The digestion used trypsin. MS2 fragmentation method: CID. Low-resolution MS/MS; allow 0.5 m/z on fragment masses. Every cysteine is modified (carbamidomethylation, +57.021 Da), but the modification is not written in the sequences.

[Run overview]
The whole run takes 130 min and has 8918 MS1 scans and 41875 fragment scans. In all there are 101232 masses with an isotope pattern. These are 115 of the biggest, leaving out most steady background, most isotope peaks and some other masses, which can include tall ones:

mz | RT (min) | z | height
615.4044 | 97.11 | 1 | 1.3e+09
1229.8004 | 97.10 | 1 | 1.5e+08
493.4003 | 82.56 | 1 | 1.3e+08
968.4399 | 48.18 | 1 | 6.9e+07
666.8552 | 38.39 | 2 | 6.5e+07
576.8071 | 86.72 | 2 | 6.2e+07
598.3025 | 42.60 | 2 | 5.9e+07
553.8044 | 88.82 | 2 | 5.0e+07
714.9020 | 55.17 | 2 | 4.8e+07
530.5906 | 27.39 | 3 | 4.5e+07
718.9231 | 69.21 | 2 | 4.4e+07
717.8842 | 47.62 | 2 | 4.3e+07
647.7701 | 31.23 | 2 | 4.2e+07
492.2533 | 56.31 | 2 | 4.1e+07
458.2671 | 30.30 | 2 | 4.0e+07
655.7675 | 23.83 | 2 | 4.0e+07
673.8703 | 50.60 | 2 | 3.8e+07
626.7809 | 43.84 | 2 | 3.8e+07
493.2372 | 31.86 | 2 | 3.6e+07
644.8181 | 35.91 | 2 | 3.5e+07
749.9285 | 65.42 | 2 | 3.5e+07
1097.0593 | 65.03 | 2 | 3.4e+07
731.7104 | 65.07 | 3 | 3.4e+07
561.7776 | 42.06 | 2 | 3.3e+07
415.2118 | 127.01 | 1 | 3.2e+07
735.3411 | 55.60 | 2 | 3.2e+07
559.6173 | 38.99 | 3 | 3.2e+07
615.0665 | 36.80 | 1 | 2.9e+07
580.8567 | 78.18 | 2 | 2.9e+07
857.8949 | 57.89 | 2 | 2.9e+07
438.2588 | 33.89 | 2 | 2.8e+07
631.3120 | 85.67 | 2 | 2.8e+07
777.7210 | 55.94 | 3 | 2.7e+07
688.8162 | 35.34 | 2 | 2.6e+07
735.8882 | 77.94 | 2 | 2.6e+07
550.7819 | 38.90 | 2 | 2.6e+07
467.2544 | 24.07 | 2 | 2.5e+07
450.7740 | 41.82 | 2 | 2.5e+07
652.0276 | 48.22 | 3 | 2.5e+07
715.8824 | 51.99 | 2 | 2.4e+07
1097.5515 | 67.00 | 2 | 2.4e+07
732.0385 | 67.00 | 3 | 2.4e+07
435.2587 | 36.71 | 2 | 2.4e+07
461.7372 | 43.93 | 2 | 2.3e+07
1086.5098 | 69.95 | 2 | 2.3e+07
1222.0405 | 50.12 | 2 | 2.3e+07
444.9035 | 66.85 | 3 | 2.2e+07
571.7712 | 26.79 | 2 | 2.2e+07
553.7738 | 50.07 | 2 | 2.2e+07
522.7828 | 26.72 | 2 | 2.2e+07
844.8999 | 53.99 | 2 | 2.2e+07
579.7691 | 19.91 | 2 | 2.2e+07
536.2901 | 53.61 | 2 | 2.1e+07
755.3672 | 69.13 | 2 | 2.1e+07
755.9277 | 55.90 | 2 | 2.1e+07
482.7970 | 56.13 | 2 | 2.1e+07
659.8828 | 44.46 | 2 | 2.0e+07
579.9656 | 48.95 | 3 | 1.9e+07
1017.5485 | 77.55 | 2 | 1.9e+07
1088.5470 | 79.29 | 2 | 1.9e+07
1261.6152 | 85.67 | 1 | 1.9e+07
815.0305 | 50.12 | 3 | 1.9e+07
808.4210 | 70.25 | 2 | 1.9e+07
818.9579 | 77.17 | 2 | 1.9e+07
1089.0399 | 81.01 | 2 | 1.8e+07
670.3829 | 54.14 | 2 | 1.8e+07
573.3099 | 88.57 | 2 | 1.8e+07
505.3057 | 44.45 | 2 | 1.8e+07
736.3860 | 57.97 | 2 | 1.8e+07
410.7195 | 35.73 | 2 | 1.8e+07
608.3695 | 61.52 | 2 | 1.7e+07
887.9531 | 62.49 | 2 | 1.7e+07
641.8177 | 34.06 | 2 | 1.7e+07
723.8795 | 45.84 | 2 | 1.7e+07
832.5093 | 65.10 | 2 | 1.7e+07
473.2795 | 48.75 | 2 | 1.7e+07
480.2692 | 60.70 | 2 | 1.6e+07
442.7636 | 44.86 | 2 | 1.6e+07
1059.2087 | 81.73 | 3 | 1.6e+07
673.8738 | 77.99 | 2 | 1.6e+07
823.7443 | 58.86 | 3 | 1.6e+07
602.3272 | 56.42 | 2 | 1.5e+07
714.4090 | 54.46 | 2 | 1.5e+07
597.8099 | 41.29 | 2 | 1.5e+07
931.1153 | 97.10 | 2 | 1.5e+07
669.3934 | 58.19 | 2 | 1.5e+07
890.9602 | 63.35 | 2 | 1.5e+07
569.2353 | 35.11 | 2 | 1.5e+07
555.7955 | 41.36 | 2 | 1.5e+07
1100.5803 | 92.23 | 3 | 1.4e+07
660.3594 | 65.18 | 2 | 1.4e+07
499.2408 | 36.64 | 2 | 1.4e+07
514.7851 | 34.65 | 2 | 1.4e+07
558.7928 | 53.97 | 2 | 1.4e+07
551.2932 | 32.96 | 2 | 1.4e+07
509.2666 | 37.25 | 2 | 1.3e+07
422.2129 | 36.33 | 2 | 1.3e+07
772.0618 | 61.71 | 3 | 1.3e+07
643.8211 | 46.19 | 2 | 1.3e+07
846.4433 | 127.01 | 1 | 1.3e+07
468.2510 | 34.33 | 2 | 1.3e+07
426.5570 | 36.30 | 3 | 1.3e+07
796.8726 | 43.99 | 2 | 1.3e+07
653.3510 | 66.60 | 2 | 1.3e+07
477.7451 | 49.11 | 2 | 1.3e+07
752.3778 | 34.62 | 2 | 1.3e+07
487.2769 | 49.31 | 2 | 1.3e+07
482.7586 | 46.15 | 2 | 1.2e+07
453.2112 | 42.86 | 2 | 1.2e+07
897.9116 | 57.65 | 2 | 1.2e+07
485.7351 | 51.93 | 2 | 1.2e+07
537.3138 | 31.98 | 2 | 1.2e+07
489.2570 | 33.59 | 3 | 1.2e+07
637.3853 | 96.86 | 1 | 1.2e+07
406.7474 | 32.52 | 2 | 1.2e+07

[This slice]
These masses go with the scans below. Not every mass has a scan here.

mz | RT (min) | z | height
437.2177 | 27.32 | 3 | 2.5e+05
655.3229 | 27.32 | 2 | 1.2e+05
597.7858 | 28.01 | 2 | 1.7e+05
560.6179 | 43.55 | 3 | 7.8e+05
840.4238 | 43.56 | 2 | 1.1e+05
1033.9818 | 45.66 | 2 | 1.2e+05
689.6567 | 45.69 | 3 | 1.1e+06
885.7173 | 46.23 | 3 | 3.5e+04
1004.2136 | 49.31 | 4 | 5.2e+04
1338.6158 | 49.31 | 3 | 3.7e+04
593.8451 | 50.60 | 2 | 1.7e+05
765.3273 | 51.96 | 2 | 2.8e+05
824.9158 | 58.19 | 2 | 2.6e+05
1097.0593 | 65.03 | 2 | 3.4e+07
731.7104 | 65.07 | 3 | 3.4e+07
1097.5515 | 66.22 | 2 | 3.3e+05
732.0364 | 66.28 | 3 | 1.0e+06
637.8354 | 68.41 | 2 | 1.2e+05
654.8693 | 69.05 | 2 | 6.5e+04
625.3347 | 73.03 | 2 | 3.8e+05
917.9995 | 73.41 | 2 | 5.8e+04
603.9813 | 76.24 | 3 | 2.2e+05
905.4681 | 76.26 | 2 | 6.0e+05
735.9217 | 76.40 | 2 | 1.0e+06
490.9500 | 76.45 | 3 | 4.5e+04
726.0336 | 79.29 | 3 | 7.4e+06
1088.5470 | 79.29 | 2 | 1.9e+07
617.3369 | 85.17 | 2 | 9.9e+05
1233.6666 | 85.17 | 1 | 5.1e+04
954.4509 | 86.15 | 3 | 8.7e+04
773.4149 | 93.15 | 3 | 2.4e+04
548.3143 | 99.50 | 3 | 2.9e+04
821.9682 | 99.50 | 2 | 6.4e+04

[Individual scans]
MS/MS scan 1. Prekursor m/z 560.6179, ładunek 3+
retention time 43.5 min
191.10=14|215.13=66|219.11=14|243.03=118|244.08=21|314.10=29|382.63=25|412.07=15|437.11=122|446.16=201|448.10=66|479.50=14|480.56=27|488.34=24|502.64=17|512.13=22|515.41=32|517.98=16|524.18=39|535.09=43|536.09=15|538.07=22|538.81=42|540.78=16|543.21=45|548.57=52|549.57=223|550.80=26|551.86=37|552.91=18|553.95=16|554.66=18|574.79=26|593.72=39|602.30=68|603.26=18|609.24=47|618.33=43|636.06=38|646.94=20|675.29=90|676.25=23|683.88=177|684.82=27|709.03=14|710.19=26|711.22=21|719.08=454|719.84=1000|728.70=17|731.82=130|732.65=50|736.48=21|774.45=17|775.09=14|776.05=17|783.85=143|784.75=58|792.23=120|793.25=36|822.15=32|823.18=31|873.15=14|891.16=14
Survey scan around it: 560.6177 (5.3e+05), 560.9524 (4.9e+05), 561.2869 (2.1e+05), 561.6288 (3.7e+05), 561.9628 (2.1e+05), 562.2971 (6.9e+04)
Assigned peaks:
* 602.30 = y10²⁺
* 683.88 = y11²⁺
* 719.84 = y12²⁺
* 783.85 = y13²⁺
* 243.03 = b2
* 314.10 = b3
* 549.57 = b9²⁺
* 215.13 = a2
* 675.29 = y11-NH3²⁺ or y11-H2O²⁺
Top hit: IEAYQDTLYAHSLR (prob. 98%)

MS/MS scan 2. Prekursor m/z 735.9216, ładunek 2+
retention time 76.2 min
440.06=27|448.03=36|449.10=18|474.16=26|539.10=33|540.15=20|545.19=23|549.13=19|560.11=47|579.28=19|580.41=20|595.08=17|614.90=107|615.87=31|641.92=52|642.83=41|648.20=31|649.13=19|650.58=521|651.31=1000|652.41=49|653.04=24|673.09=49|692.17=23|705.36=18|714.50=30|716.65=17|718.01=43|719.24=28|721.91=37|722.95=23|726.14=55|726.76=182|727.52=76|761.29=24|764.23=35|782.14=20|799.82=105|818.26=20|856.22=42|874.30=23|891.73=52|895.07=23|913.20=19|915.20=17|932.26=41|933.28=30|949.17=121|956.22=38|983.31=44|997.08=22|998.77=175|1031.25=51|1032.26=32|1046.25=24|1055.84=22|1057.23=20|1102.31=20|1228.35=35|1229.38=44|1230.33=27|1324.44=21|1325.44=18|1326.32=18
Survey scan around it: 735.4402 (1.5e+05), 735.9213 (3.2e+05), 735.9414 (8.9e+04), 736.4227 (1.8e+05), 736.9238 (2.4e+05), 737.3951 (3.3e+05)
Assigned peaks:
* 651.31 = y12²⁺
* 726.76 = precursor-H2O²⁺
Top hit: GIPTAVNCLATLLK (prob. 99%)

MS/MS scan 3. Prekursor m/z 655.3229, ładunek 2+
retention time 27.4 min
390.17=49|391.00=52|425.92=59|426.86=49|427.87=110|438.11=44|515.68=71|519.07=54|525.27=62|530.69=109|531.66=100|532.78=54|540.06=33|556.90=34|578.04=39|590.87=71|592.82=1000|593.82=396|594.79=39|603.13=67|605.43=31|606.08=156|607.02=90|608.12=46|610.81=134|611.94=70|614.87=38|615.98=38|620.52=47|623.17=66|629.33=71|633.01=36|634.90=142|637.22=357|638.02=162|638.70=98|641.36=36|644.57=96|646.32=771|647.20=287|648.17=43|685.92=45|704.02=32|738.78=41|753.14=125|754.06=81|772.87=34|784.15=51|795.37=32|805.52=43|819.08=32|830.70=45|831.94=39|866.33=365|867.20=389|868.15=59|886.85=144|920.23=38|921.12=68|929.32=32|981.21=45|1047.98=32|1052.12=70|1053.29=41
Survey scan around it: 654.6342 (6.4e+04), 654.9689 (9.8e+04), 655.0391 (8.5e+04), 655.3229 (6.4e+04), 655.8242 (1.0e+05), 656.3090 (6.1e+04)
Assigned peaks:
* 390.17 = y3
* 519.07 = y4
* 606.08 = y5
* 753.14 = y6
* 866.33 = y7
* 981.21 = y8
* 920.23 = b8
* 540.06 = b5-NH3
* 646.32 = precursor-H2O²⁺
Top hit: EKADLFSESQR (prob. 99%)

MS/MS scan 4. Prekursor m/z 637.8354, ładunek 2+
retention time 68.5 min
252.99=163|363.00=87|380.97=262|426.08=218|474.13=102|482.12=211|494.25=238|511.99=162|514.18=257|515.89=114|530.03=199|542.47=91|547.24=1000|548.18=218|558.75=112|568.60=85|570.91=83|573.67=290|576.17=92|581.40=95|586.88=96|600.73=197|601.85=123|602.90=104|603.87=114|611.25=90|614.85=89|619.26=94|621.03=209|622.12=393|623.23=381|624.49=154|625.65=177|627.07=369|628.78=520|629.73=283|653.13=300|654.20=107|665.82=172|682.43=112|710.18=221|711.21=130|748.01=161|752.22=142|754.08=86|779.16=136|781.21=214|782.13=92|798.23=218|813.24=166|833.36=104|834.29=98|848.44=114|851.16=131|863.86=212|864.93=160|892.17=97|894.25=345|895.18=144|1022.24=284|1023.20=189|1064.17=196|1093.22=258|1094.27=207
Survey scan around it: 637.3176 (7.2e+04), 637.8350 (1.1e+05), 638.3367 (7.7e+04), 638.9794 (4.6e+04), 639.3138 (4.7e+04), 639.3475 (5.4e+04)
Assigned peaks:
* 252.99 = y2
* 380.97 = y3
* 622.12 = y5
* 834.29 = y7
* 653.13 = b6
* 781.21 = b7
* 894.25 = b8
* 363.00 = y3-H2O
* 628.78 = precursor-H2O²⁺
* 654.20 = b6 isotope
* 782.13 = b7 isotope
* 895.18 = b8 isotope
Top hit: IPDDLVQIQAY (prob. 99%)

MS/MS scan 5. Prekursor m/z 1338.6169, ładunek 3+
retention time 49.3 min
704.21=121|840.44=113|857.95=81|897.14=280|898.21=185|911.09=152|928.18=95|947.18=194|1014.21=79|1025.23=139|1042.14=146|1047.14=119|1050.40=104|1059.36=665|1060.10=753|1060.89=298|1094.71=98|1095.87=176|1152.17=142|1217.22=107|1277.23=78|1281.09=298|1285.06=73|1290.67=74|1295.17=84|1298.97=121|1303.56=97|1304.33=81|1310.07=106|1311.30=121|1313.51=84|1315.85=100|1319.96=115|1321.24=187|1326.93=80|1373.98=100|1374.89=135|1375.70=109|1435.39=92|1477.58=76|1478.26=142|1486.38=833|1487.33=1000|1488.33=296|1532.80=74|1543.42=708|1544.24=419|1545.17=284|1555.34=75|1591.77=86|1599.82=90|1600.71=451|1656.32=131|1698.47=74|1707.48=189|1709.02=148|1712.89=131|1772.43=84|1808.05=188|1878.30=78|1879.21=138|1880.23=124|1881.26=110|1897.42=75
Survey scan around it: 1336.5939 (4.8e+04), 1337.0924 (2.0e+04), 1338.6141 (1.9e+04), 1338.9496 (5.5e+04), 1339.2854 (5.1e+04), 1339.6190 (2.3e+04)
Assigned peaks:
* 704.21 = y6
* 840.44 = y15²⁺
* 947.18 = y17²⁺
* 1059.36 = y19²⁺
* 1152.17 = y21²⁺
* 1281.09 = y23²⁺
* 1373.98 = y25²⁺
* 1486.38 = y27²⁺
* 1543.42 = y28²⁺
* 1600.71 = y29²⁺
* 1772.43 = y32²⁺
* 1808.05 = y33²⁺
* 1477.58 = y27-H2O²⁺
Top hit: QAEAAESQLNPQADEENAPQVNSSVETETNKDLEEAK (prob. 99%)

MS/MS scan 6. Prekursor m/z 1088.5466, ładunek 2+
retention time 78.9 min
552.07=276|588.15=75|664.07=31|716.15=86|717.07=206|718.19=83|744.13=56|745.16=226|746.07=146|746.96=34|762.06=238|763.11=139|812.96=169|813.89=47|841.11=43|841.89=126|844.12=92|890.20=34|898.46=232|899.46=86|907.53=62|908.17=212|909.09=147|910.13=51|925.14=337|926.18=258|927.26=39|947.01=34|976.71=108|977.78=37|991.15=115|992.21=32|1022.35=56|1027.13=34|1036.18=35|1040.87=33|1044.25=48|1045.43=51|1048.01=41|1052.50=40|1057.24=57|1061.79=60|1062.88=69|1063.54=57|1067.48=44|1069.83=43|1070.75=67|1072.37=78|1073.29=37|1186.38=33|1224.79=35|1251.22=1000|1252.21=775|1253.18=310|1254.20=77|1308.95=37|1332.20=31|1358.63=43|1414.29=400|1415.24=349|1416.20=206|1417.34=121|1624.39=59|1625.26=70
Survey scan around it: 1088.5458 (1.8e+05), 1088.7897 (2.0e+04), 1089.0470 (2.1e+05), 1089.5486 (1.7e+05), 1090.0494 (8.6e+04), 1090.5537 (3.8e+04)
Assigned peaks:
* 588.15 = y5
* 716.15 = y6
* 844.12 = y7
* 991.15 = y8
* 1251.22 = y10
* 1414.29 = y11
* 1624.39 = y13
* 812.96 = y13²⁺
* 841.11 = y14²⁺
* 898.46 = y15²⁺
* 976.71 = y17²⁺
* 552.07 = b6
* 762.06 = b8
* 925.14 = b9
* 1022.35 = b10
* 1332.20 = b12
* 744.13 = b8-H2O
* 745.16 = b8-NH3
* 908.17 = b9-NH3
* 763.11 = b8 isotope
* 909.09 = b9-NH3 isotope
* 992.21 = y8 isotope
* 1252.21 = y10 isotope
* 1415.24 = y11 isotope
* 1625.26 = y13 isotope
Top hit: [Gln->pyro-Glu]-QIGVNGPIYPYFQQGQLDR (prob. 99%)

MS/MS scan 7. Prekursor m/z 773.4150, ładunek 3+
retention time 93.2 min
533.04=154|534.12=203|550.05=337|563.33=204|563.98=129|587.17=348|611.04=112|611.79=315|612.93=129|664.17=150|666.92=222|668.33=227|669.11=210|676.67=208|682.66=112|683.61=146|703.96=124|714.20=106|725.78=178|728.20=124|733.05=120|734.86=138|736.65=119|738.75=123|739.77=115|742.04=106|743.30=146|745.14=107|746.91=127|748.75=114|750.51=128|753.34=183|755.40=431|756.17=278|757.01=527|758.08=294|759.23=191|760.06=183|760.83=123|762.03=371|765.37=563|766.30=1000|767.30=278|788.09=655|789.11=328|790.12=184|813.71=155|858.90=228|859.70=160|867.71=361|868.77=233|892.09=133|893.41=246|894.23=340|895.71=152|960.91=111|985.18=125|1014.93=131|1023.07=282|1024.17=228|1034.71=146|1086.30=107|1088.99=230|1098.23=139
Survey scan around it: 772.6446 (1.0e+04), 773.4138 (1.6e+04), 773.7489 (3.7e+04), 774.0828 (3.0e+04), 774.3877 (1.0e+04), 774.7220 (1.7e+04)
Assigned peaks:
* 611.79 = y12²⁺
* 766.30 = y15²⁺
Top hit: MLELGMIPVLPSFSGNVPAAFK (prob. 60%)

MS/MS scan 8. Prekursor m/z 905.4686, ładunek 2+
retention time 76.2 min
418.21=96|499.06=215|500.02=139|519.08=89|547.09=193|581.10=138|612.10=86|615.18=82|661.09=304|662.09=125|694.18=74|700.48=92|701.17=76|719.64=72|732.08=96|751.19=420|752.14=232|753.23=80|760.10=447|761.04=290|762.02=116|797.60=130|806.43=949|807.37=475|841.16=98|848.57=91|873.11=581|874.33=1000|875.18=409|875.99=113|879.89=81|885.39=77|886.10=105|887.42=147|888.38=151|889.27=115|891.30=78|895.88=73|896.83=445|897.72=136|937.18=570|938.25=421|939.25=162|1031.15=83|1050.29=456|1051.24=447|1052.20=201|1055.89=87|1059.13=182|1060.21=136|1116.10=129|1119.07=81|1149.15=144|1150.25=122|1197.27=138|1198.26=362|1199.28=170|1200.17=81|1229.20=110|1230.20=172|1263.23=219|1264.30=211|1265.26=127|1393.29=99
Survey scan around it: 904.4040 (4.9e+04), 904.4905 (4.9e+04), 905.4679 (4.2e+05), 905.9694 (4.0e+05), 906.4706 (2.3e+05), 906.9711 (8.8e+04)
Assigned peaks:
* 418.21 = y4
* 581.10 = y5
* 694.18 = y6
* 751.19 = y7
* 937.18 = y8
* 1050.29 = y9
* 1263.23 = y11
* 701.17 = y12²⁺
* 806.43 = y15²⁺
* 547.09 = b6
* 661.09 = b7
* 760.10 = b8
* 873.11 = b9
* 1059.13 = b10
* 1116.10 = b11
* 1229.20 = b12
* 615.18 = b12²⁺
* 519.08 = a6
* 662.09 = b7 isotope
* 752.14 = y7 isotope
* 938.25 = y8 isotope
* 1060.21 = b10 isotope
* 1264.30 = y11 isotope
Top hit: [Gln->pyro-Glu]-QSPGGHNVIWGLYSALK (prob. 99%)

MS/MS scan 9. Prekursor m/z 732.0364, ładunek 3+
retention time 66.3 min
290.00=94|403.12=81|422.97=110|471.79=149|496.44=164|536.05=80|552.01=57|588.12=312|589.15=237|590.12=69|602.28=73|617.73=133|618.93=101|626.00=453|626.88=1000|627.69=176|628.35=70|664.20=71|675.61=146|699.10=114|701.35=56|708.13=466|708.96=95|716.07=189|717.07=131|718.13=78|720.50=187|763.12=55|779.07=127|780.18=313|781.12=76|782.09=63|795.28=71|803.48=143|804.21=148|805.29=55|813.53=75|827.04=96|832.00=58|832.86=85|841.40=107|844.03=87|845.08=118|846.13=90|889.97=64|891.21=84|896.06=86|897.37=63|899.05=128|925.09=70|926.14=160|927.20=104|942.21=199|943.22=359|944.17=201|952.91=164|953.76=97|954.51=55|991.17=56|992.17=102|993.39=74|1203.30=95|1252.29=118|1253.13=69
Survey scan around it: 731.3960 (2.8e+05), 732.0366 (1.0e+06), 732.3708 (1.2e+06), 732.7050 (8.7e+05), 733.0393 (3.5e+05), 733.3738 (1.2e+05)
Against scan 6, this peptide measures about 18.01 Da heavier. Recurring here: that scan's y5, y6, y7, y8 and y14²⁺. Shifted by that mass: scan 6's b8 to 780.18, b9 to 943.22.
Assigned peaks:
* 290.00 = y2
* 403.12 = y3
* 588.12 = y5
* 716.07 = y6
* 844.03 = y7
* 991.17 = y8
* 626.00 = y10²⁺
* 708.13 = y11²⁺
* 841.40 = y14²⁺
* 899.05 = y15²⁺
* 780.18 = b8
* 943.22 = b9
* 1203.30 = b11
* 602.28 = b11²⁺
* 675.61 = b12²⁺
* 952.91 = b17²⁺
* 552.01 = b6-H2O
* 763.12 = b8-NH3
* 781.12 = b8 isotope
* 944.17 = b9 isotope
Top hit: QIGVN[Deamidated]GPIYPYFQQGQLDR (prob. 75%) or QIGVNGPIYPYFQQGQ[Deamidated]LDR (prob. 15%)

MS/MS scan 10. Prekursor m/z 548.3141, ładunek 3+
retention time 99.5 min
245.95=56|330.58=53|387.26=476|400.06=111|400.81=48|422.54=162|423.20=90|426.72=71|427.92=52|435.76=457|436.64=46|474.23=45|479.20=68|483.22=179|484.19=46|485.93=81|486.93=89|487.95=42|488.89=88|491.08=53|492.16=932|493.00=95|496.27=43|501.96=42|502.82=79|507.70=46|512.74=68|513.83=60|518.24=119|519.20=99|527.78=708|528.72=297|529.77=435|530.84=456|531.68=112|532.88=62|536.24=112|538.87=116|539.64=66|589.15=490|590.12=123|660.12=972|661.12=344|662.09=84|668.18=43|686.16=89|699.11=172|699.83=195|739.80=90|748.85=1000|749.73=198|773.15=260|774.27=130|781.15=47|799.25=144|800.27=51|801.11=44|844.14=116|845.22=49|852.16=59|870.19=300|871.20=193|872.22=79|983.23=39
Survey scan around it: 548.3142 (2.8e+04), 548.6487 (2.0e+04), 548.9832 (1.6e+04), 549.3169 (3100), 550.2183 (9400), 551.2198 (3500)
Assigned peaks:
* 245.95 = y2
* 474.23 = y4
* 589.15 = y5
* 660.12 = y6
* 330.58 = y6²⁺
* 773.15 = y7
* 387.26 = y7²⁺
* 844.14 = y8
* 422.54 = y8²⁺
* 479.20 = y9²⁺
* 536.24 = y10²⁺
* 485.93 = b5
* 686.16 = b7
* 799.25 = b8
* 400.06 = b8²⁺
* 870.19 = b9
* 435.76 = b9²⁺
* 983.23 = b10
* 492.16 = b10²⁺
* 527.78 = b11²⁺
* 699.11 = b14²⁺
* 748.85 = b15²⁺
* 668.18 = b7-H2O
* 483.22 = b10-H2O²⁺
* 739.80 = b15-H2O²⁺
* 590.12 = y5 isotope
* 661.12 = y6 isotope
* 774.27 = y7 isotope
* 800.27 = b8 isotope
* 845.22 = y8 isotope
* 871.20 = b9 isotope
Top hit: VGTLDSLLALADDLVK (prob. 99%)

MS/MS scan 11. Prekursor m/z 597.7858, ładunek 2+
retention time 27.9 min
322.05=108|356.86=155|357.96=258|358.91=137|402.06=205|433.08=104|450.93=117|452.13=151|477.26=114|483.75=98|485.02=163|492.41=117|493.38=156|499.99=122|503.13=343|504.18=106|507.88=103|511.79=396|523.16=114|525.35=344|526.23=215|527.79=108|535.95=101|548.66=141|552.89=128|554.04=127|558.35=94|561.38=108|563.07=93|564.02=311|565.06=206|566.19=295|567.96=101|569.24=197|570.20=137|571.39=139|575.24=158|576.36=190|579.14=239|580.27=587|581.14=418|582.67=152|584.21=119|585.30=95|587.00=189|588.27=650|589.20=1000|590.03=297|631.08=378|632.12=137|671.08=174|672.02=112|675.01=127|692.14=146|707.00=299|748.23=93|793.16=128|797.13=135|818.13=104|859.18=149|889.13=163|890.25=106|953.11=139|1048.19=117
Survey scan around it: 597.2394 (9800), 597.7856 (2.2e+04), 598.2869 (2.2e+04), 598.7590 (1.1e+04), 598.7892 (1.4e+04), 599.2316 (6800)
Assigned peaks:
* 402.06 = y4
* 503.13 = y5
* 631.08 = y6
* 859.18 = y8
* 511.79 = y9²⁺
* 569.24 = y10²⁺
* 450.93 = b4
* 564.02 = b5
* 692.14 = b6
* 793.16 = b7
* 1048.19 = b10
* 433.08 = b4-H2O
* 504.18 = y5 isotope
* 632.12 = y6 isotope
Top hit: GDYDIQTGPTK (prob. 99%)

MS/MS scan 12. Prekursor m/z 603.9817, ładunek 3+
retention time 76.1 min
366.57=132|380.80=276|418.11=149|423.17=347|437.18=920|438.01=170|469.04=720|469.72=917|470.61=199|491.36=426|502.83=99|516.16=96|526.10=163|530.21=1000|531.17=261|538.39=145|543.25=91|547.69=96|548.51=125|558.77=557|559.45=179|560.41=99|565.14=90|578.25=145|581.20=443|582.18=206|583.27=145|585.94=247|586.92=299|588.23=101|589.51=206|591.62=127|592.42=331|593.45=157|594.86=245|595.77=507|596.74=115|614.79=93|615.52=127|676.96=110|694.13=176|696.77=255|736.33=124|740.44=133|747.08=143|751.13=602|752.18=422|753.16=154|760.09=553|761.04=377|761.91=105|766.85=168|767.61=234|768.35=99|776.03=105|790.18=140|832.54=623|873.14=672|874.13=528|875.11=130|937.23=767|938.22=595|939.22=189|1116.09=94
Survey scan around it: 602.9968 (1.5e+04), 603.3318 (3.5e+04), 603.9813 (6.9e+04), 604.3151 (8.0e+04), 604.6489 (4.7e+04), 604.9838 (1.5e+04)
The same neutral mass as scan 8, at another charge and at about the same time. Shared peaks include scan 8's b8, b9, b11, y4, y5, y6, y7 and y8.
Assigned peaks:
* 418.11 = y4
* 581.20 = y5
* 694.13 = y6
* 751.13 = y7
* 937.23 = y8
* 469.72 = y8²⁺
* 760.09 = b8
* 380.80 = b8²⁺
* 873.14 = b9
* 437.18 = b9²⁺
* 530.21 = b10²⁺
* 1116.09 = b11
* 558.77 = b11²⁺
* 696.77 = b13²⁺
* 740.44 = b14²⁺
* 776.03 = b15²⁺
* 832.54 = b16²⁺
* 582.18 = y5 isotope
Top hit: [Gln->pyro-Glu]-QSPGGHNVIWGLYSALK (prob. 99%)

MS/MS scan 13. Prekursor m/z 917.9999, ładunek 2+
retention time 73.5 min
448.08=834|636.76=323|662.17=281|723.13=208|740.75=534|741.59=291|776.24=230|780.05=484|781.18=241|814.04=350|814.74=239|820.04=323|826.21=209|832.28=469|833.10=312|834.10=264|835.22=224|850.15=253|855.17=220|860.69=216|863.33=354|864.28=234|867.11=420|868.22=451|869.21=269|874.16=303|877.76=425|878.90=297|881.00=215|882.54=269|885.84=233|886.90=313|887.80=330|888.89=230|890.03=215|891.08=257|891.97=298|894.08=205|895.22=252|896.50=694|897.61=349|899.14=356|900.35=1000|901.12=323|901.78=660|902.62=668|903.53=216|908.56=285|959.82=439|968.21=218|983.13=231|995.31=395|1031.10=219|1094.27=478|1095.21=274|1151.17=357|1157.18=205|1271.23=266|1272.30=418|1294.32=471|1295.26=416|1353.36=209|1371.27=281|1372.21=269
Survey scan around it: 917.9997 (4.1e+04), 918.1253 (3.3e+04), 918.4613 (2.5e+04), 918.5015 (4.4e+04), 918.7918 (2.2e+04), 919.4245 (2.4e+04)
Assigned peaks:
* 723.13 = y6
* 780.05 = y7
* 867.11 = y8
* 1094.27 = y10
* 1294.32 = y12
* 855.17 = b8
* 968.21 = b9
* 850.15 = y8-NH3
* 908.56 = precursor-H2O²⁺
* 781.18 = y7 isotope
* 1095.21 = y10 isotope
* 1295.26 = y12 isotope
Top hit: LTNLVSLNLSGNFSDLK (prob. 90%)

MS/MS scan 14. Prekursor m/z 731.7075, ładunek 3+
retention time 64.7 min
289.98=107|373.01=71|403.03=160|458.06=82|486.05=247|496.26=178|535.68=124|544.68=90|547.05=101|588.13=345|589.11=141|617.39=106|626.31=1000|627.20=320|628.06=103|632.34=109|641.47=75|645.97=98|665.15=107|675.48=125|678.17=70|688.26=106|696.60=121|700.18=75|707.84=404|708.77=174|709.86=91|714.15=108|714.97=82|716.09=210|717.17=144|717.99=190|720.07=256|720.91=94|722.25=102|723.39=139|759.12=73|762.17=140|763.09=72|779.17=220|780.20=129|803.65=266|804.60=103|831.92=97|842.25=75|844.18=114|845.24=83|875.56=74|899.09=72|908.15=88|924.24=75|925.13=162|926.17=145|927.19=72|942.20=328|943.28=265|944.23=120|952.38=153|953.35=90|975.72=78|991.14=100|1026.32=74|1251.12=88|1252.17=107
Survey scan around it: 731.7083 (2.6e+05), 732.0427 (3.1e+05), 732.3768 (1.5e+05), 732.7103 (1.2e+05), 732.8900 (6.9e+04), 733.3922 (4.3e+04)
Compared with scan 6, this peptide measures about 17.02 Da heavier. The peaks in common include scan 6's y5, y6, y7 and y8. Moved by the same mass: that scan's b8 to 779.17, b9 to 942.20.
Assigned peaks:
* 289.98 = y2
* 403.03 = y3
* 588.13 = y5
* 716.09 = y6
* 844.18 = y7
* 991.14 = y8
* 496.26 = y8²⁺
* 626.31 = y10²⁺
* 707.84 = y11²⁺
* 779.17 = b8
* 942.20 = b9
* 831.92 = b15²⁺
* 952.38 = b17²⁺
* 762.17 = b8-NH3
* 924.24 = b9-H2O
* 803.65 = b14²⁺ or y13-H2O²⁺
* 589.11 = y5 isotope
* 763.09 = b8-NH3 isotope
* 780.20 = b8 isotope
Top hit: QIGVNGPIYPYFQQGQLDR (prob. 90%)

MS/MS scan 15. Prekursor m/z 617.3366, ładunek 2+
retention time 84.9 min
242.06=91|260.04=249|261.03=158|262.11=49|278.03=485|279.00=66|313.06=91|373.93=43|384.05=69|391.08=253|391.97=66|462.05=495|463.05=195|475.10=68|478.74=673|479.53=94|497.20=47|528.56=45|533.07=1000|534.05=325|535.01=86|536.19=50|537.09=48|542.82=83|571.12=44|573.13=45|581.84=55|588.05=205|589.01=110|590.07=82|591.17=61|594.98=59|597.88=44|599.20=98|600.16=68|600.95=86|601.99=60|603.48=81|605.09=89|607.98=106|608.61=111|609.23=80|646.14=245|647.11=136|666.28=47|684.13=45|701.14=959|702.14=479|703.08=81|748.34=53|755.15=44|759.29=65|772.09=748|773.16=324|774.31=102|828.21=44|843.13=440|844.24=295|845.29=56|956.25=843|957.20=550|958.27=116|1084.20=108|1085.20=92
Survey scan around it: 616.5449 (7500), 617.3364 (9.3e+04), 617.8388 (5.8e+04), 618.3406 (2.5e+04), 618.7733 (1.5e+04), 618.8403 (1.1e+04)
Assigned peaks:
* 278.03 = y2
* 391.08 = y3
* 462.05 = y4
* 533.07 = y5
* 646.14 = y6
* 759.29 = y7
* 475.10 = b4
* 588.05 = b5
* 701.14 = b6
* 772.09 = b7
* 843.13 = b8
* 956.25 = b9
* 1084.20 = b10
* 373.93 = y3-NH3
* 571.12 = b5-NH3
* 684.13 = b6-NH3
* 755.15 = b7-NH3
* 607.98 = precursor-H2O²⁺
* 391.97 = y3 isotope
* 463.05 = y4 isotope
* 534.05 = y5 isotope
* 647.11 = y6 isotope
* 702.14 = b6 isotope
* 773.16 = b7 isotope
* 844.24 = b8 isotope
* 957.20 = b9 isotope
* 1085.20 = b10 isotope
Top hit: QAQFLLAAIQM (prob. 98%)

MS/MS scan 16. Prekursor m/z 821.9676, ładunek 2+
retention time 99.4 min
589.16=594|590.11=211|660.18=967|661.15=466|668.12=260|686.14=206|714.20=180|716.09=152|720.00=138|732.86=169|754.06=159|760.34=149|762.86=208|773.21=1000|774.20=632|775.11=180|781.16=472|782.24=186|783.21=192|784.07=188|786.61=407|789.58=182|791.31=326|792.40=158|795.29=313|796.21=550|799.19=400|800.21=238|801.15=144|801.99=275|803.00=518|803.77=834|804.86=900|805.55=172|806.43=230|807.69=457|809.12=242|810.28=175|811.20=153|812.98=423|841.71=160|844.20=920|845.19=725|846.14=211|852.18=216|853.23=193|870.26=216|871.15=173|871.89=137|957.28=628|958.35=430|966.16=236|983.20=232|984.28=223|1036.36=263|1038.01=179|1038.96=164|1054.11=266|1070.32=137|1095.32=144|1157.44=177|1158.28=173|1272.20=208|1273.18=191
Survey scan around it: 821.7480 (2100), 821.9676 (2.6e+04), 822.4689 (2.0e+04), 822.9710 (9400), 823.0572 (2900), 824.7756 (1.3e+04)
The same neutral mass as scan 10, in a different charge state and at about the same time. The peaks in common include scan 10's b7, b8, b9, b10, y5, y6, y7 and y8.
Assigned peaks:
* 589.16 = y5
* 660.18 = y6
* 773.21 = y7
* 844.20 = y8
* 957.28 = y9
* 1070.32 = y10
* 1157.44 = y11
* 686.14 = b7
* 799.19 = b8
* 870.26 = b9
* 983.20 = b10
* 668.12 = b7-H2O
* 852.18 = b9-H2O
* 1036.36 = b11-H2O
* 812.98 = precursor-H2O²⁺
* 590.11 = y5 isotope
* 661.15 = y6 isotope
* 774.20 = y7 isotope
* 800.21 = b8 isotope
* 958.35 = y9 isotope
Top hit: VGTLDSLLALADDLVK (prob. 99%)

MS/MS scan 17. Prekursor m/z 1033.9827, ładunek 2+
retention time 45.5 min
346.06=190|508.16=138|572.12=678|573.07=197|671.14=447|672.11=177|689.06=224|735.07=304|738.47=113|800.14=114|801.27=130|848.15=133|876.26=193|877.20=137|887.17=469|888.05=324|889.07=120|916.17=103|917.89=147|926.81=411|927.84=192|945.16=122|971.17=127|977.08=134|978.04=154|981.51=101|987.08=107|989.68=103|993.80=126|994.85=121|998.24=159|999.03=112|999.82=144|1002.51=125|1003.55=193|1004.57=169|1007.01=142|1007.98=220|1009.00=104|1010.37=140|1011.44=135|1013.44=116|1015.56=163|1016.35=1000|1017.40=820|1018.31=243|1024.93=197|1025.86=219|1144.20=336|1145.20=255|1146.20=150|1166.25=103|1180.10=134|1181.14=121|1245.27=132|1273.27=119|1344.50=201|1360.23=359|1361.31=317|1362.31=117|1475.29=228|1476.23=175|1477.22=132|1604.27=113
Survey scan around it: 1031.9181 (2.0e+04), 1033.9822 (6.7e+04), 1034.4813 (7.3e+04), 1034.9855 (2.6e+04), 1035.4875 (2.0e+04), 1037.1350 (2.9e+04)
Assigned peaks:
* 508.16 = y4
* 671.14 = y5
* 800.14 = y6
* 887.17 = y7
* 1016.35 = y8
* 1144.20 = y9
* 1273.27 = y10
* 1360.23 = y11
* 1475.29 = y12
* 1604.27 = y13
* 876.26 = y14²⁺
* 926.81 = y15²⁺
* 977.08 = y16²⁺
* 1180.10 = b10
* 998.24 = y8-H2O
* 689.06 = b6-H2O
* 1024.93 = precursor-H2O²⁺
* 672.11 = y5 isotope
* 888.05 = y7 isotope
* 1017.40 = y8 isotope
* 1145.20 = y9 isotope
* 1181.14 = b10 isotope
* 1361.31 = y11 isotope
* 1476.23 = y12 isotope
Top hit: LTTFEDSEKESEYGYIR (prob. 99%)

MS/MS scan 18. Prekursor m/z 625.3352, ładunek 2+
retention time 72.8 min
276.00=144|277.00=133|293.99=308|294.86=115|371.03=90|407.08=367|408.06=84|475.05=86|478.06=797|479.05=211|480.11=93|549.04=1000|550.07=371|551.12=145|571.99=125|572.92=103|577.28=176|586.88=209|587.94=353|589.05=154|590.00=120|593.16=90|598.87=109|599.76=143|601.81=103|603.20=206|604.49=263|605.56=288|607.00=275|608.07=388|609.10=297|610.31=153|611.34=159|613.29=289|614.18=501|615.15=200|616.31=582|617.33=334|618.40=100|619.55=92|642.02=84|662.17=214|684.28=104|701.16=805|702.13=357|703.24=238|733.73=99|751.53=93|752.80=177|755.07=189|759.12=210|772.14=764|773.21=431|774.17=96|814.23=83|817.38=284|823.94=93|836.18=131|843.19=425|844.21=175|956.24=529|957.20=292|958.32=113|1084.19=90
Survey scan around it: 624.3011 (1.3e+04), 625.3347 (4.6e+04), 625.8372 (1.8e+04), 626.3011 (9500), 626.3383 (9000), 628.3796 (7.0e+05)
Relative to scan 15, the neutral mass is about 16.00 Da heavier. The peaks in common include scan 15's b4, b5, b6, b7, b8 and b9. Moved by the same mass: scan 15's y2 to 293.99, y3 to 407.08, y4 to 478.06, y5 to 549.04, y6 to 662.17.
Assigned peaks:
* 293.99 = y2
* 407.08 = y3
* 478.06 = y4
* 549.04 = y5
* 662.17 = y6
* 475.05 = b4
* 587.94 = b5
* 701.16 = b6
* 772.14 = b7
* 843.19 = b8
* 956.24 = b9
* 616.31 = precursor-H2O²⁺
* 408.06 = y3 isotope
* 479.05 = y4 isotope
* 550.07 = y5 isotope
* 589.05 = b5 isotope
* 702.13 = b6 isotope
* 773.21 = b7 isotope
* 844.21 = b8 isotope
* 957.20 = b9 isotope
Top hit: QAQFLLAAIQM[Oxidation] (prob. 99%)

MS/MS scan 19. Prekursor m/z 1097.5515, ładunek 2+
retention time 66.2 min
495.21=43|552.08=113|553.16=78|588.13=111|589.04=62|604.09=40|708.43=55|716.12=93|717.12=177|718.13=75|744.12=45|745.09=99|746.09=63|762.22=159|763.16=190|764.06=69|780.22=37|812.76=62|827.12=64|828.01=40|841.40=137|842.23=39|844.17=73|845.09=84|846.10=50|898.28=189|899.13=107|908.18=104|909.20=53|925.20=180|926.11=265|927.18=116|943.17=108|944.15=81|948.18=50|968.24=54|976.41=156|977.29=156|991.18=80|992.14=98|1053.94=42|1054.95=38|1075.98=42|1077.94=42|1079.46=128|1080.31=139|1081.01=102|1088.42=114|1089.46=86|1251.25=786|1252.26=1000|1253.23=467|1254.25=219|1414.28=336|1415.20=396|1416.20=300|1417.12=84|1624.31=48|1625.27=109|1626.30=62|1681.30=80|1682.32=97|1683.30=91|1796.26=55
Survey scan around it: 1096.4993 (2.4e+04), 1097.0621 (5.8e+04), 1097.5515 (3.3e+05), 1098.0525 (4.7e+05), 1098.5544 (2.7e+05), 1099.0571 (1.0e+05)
Relative to scan 14, this peptide measures about 0.99 Da heavier. Shared peaks include that scan's y5, y6, y7 and y8.
Assigned peaks:
* 588.13 = y5
* 716.12 = y6
* 844.17 = y7
* 991.18 = y8
* 1251.25 = y10
* 1414.28 = y11
* 812.76 = y13²⁺
* 841.40 = y14²⁺
* 948.18 = y16²⁺
* 780.22 = b8
* 943.17 = b9
* 827.12 = y7-NH3
* 552.08 = b6-H2O
* 762.22 = b8-H2O
* 763.16 = b8-NH3
* 925.20 = b9-H2O
* 926.11 = b9-NH3
* 1088.42 = precursor-H2O²⁺
* 764.06 = b8-NH3 isotope
* 828.01 = y7-NH3 isotope
* 927.18 = b9-NH3 isotope
* 944.15 = b9 isotope
Top hit: QIGVN[Deamidated]GPIYPYFQQGQLDR (prob. 65%) or Q[Deamidated]IGVNGPIYPYFQQGQLDR (prob. 35%)

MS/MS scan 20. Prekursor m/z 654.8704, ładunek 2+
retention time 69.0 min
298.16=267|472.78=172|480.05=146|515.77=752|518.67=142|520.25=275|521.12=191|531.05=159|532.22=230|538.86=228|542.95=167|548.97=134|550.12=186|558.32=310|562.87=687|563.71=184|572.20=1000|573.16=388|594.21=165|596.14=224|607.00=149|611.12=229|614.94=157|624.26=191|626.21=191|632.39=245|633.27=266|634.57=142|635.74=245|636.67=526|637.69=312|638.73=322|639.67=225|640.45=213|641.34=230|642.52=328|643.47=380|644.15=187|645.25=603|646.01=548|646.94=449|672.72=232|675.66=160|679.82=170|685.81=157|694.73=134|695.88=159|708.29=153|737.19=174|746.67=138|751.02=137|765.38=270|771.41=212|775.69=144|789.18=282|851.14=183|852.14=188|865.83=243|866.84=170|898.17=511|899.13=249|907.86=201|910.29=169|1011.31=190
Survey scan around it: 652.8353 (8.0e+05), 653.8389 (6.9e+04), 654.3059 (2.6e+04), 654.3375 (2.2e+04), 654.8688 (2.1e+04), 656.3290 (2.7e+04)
Assigned peaks:
* 520.25 = y5
* 607.00 = y6
* 898.17 = y9
* 1011.31 = y10
* 562.87 = y11²⁺
* 298.16 = b3
* 645.25 = b6
* 789.18 = b8
* 515.77 = b11²⁺
* 572.20 = b12²⁺
* 771.41 = b8-H2O
* 899.13 = y9 isotope
Top hit: LALLPHGSPSGLF (prob. 99%)

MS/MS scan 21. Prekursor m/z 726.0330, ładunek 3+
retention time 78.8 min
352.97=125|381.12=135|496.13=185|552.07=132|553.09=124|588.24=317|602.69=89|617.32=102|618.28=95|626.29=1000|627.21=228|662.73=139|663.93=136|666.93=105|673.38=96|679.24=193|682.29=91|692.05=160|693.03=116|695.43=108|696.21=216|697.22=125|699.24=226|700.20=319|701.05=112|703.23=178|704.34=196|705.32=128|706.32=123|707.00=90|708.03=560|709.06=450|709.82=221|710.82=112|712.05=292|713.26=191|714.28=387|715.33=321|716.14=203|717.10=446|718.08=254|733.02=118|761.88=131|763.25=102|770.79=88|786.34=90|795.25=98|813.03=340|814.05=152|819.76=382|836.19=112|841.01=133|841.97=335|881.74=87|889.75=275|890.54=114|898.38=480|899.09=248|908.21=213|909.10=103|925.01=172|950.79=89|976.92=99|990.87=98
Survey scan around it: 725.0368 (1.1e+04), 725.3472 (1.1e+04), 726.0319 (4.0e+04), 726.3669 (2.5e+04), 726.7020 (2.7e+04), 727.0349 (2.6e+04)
The same neutral mass as scan 6, at another charge and at about the same time. Shared peaks include that scan's y5, y13²⁺ and y15²⁺.
Assigned peaks:
* 588.24 = y5
* 626.29 = y10²⁺
* 708.03 = y11²⁺
* 813.03 = y13²⁺
* 898.38 = y15²⁺
* 381.12 = b4
* 666.93 = b12²⁺
Top hit: [Gln->pyro-Glu]-QIGVNGPIYPYFQQGQLDR (prob. 99%)

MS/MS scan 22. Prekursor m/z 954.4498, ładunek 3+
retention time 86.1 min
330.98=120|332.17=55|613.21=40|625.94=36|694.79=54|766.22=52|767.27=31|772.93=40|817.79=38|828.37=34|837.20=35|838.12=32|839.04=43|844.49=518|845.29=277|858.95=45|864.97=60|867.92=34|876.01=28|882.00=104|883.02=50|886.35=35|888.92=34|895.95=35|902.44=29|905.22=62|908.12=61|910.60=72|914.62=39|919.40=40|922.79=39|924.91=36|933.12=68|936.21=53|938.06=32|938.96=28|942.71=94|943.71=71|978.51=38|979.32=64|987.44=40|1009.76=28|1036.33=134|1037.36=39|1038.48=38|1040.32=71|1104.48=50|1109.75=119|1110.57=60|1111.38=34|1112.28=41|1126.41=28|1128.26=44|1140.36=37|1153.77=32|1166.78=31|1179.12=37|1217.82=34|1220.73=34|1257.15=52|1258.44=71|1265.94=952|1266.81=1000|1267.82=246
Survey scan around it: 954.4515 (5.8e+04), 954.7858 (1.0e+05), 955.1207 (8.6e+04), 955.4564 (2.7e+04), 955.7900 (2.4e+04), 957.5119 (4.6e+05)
Assigned peaks:
* 837.20 = y9
* 1036.33 = y20²⁺
* 1109.75 = y21²⁺
* 1265.94 = y24²⁺
* 844.49 = y24³⁺
* 882.00 = y25³⁺
* 330.98 = b3
* 905.22 = b8
Top hit: CGLPTNFDASYCYALGYAAGALLHAGK (prob. 90%)

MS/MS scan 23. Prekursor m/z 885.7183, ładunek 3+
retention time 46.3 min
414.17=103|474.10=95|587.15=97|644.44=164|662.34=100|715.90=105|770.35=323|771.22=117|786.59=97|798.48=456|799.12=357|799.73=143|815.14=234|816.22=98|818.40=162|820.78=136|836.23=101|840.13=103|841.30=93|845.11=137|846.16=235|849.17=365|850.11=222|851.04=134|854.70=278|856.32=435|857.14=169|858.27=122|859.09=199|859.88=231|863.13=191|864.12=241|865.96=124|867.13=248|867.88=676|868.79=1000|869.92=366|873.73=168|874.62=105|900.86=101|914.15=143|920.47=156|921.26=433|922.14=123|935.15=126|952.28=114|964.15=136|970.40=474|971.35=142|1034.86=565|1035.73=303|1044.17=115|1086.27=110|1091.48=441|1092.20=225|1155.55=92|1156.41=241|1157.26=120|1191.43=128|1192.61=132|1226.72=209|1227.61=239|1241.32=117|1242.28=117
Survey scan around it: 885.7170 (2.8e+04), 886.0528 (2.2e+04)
Assigned peaks:
* 770.35 = y13²⁺
* 799.12 = y14²⁺
* 856.32 = y15²⁺
* 921.26 = y16²⁺
* 970.40 = y17²⁺
* 1034.86 = y18²⁺
* 1091.48 = y19²⁺
* 1191.43 = y21²⁺
* 474.10 = b5
* 587.15 = b6
* 786.59 = b15²⁺
* 815.14 = b16²⁺
* 1226.72 = b22²⁺
Top hit: AMAAEIEVEDGPNDEGEM[Oxidation]FM[Oxidation]RPGK (prob. 90%)

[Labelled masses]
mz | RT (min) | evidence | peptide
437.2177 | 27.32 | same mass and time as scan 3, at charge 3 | EKADLFSESQR
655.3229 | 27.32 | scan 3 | EKADLFSESQR
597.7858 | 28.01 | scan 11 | GDYDIQTGPTK
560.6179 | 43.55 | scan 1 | IEAYQDTLYAHSLR
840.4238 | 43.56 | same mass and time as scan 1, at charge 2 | IEAYQDTLYAHSLR
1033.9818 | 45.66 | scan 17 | LTTFEDSEKESEYGYIR
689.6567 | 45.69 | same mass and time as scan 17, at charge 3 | LTTFEDSEKESEYGYIR
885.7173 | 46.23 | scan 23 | AMAAEIEVEDGPNDEGEM[Oxidation]FM[Oxidation]RPGK
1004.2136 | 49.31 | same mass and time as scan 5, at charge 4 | QAEAAESQLNPQADEENAPQVNSSVETETNKDLEEAK
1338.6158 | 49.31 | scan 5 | QAEAAESQLNPQADEENAPQVNSSVETETNKDLEEAK
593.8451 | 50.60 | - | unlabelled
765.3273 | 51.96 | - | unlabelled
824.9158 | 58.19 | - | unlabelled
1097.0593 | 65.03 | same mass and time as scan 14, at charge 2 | QIGVNGPIYPYFQQGQLDR
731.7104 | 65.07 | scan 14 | QIGVNGPIYPYFQQGQLDR
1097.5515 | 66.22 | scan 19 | QIGVN[Deamidated]GPIYPYFQQGQLDR (site uncertain)
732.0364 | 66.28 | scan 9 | QIGVN[Deamidated]GPIYPYFQQGQLDR (site uncertain)
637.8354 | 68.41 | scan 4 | IPDDLVQIQAY
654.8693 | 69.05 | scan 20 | LALLPHGSPSGLF
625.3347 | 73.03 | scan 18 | QAQFLLAAIQM[Oxidation]
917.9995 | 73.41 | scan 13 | LTNLVSLNLSGNFSDLK
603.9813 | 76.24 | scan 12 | [Gln->pyro-Glu]-QSPGGHNVIWGLYSALK
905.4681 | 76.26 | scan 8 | [Gln->pyro-Glu]-QSPGGHNVIWGLYSALK
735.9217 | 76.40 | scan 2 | GIPTAVNCLATLLK
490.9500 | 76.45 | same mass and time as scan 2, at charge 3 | GIPTAVNCLATLLK
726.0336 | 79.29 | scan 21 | [Gln->pyro-Glu]-QIGVNGPIYPYFQQGQLDR
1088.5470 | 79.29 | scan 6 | [Gln->pyro-Glu]-QIGVNGPIYPYFQQGQLDR
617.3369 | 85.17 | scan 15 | QAQFLLAAIQM
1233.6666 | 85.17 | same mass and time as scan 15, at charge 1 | QAQFLLAAIQM
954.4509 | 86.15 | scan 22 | CGLPTNFDASYCYALGYAAGALLHAGK
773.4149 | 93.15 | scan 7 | MLELGMIPVLPSFSGNVPAAFK (uncertain)
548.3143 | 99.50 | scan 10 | VGTLDSLLALADDLVK
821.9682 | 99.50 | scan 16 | VGTLDSLLALADDLVK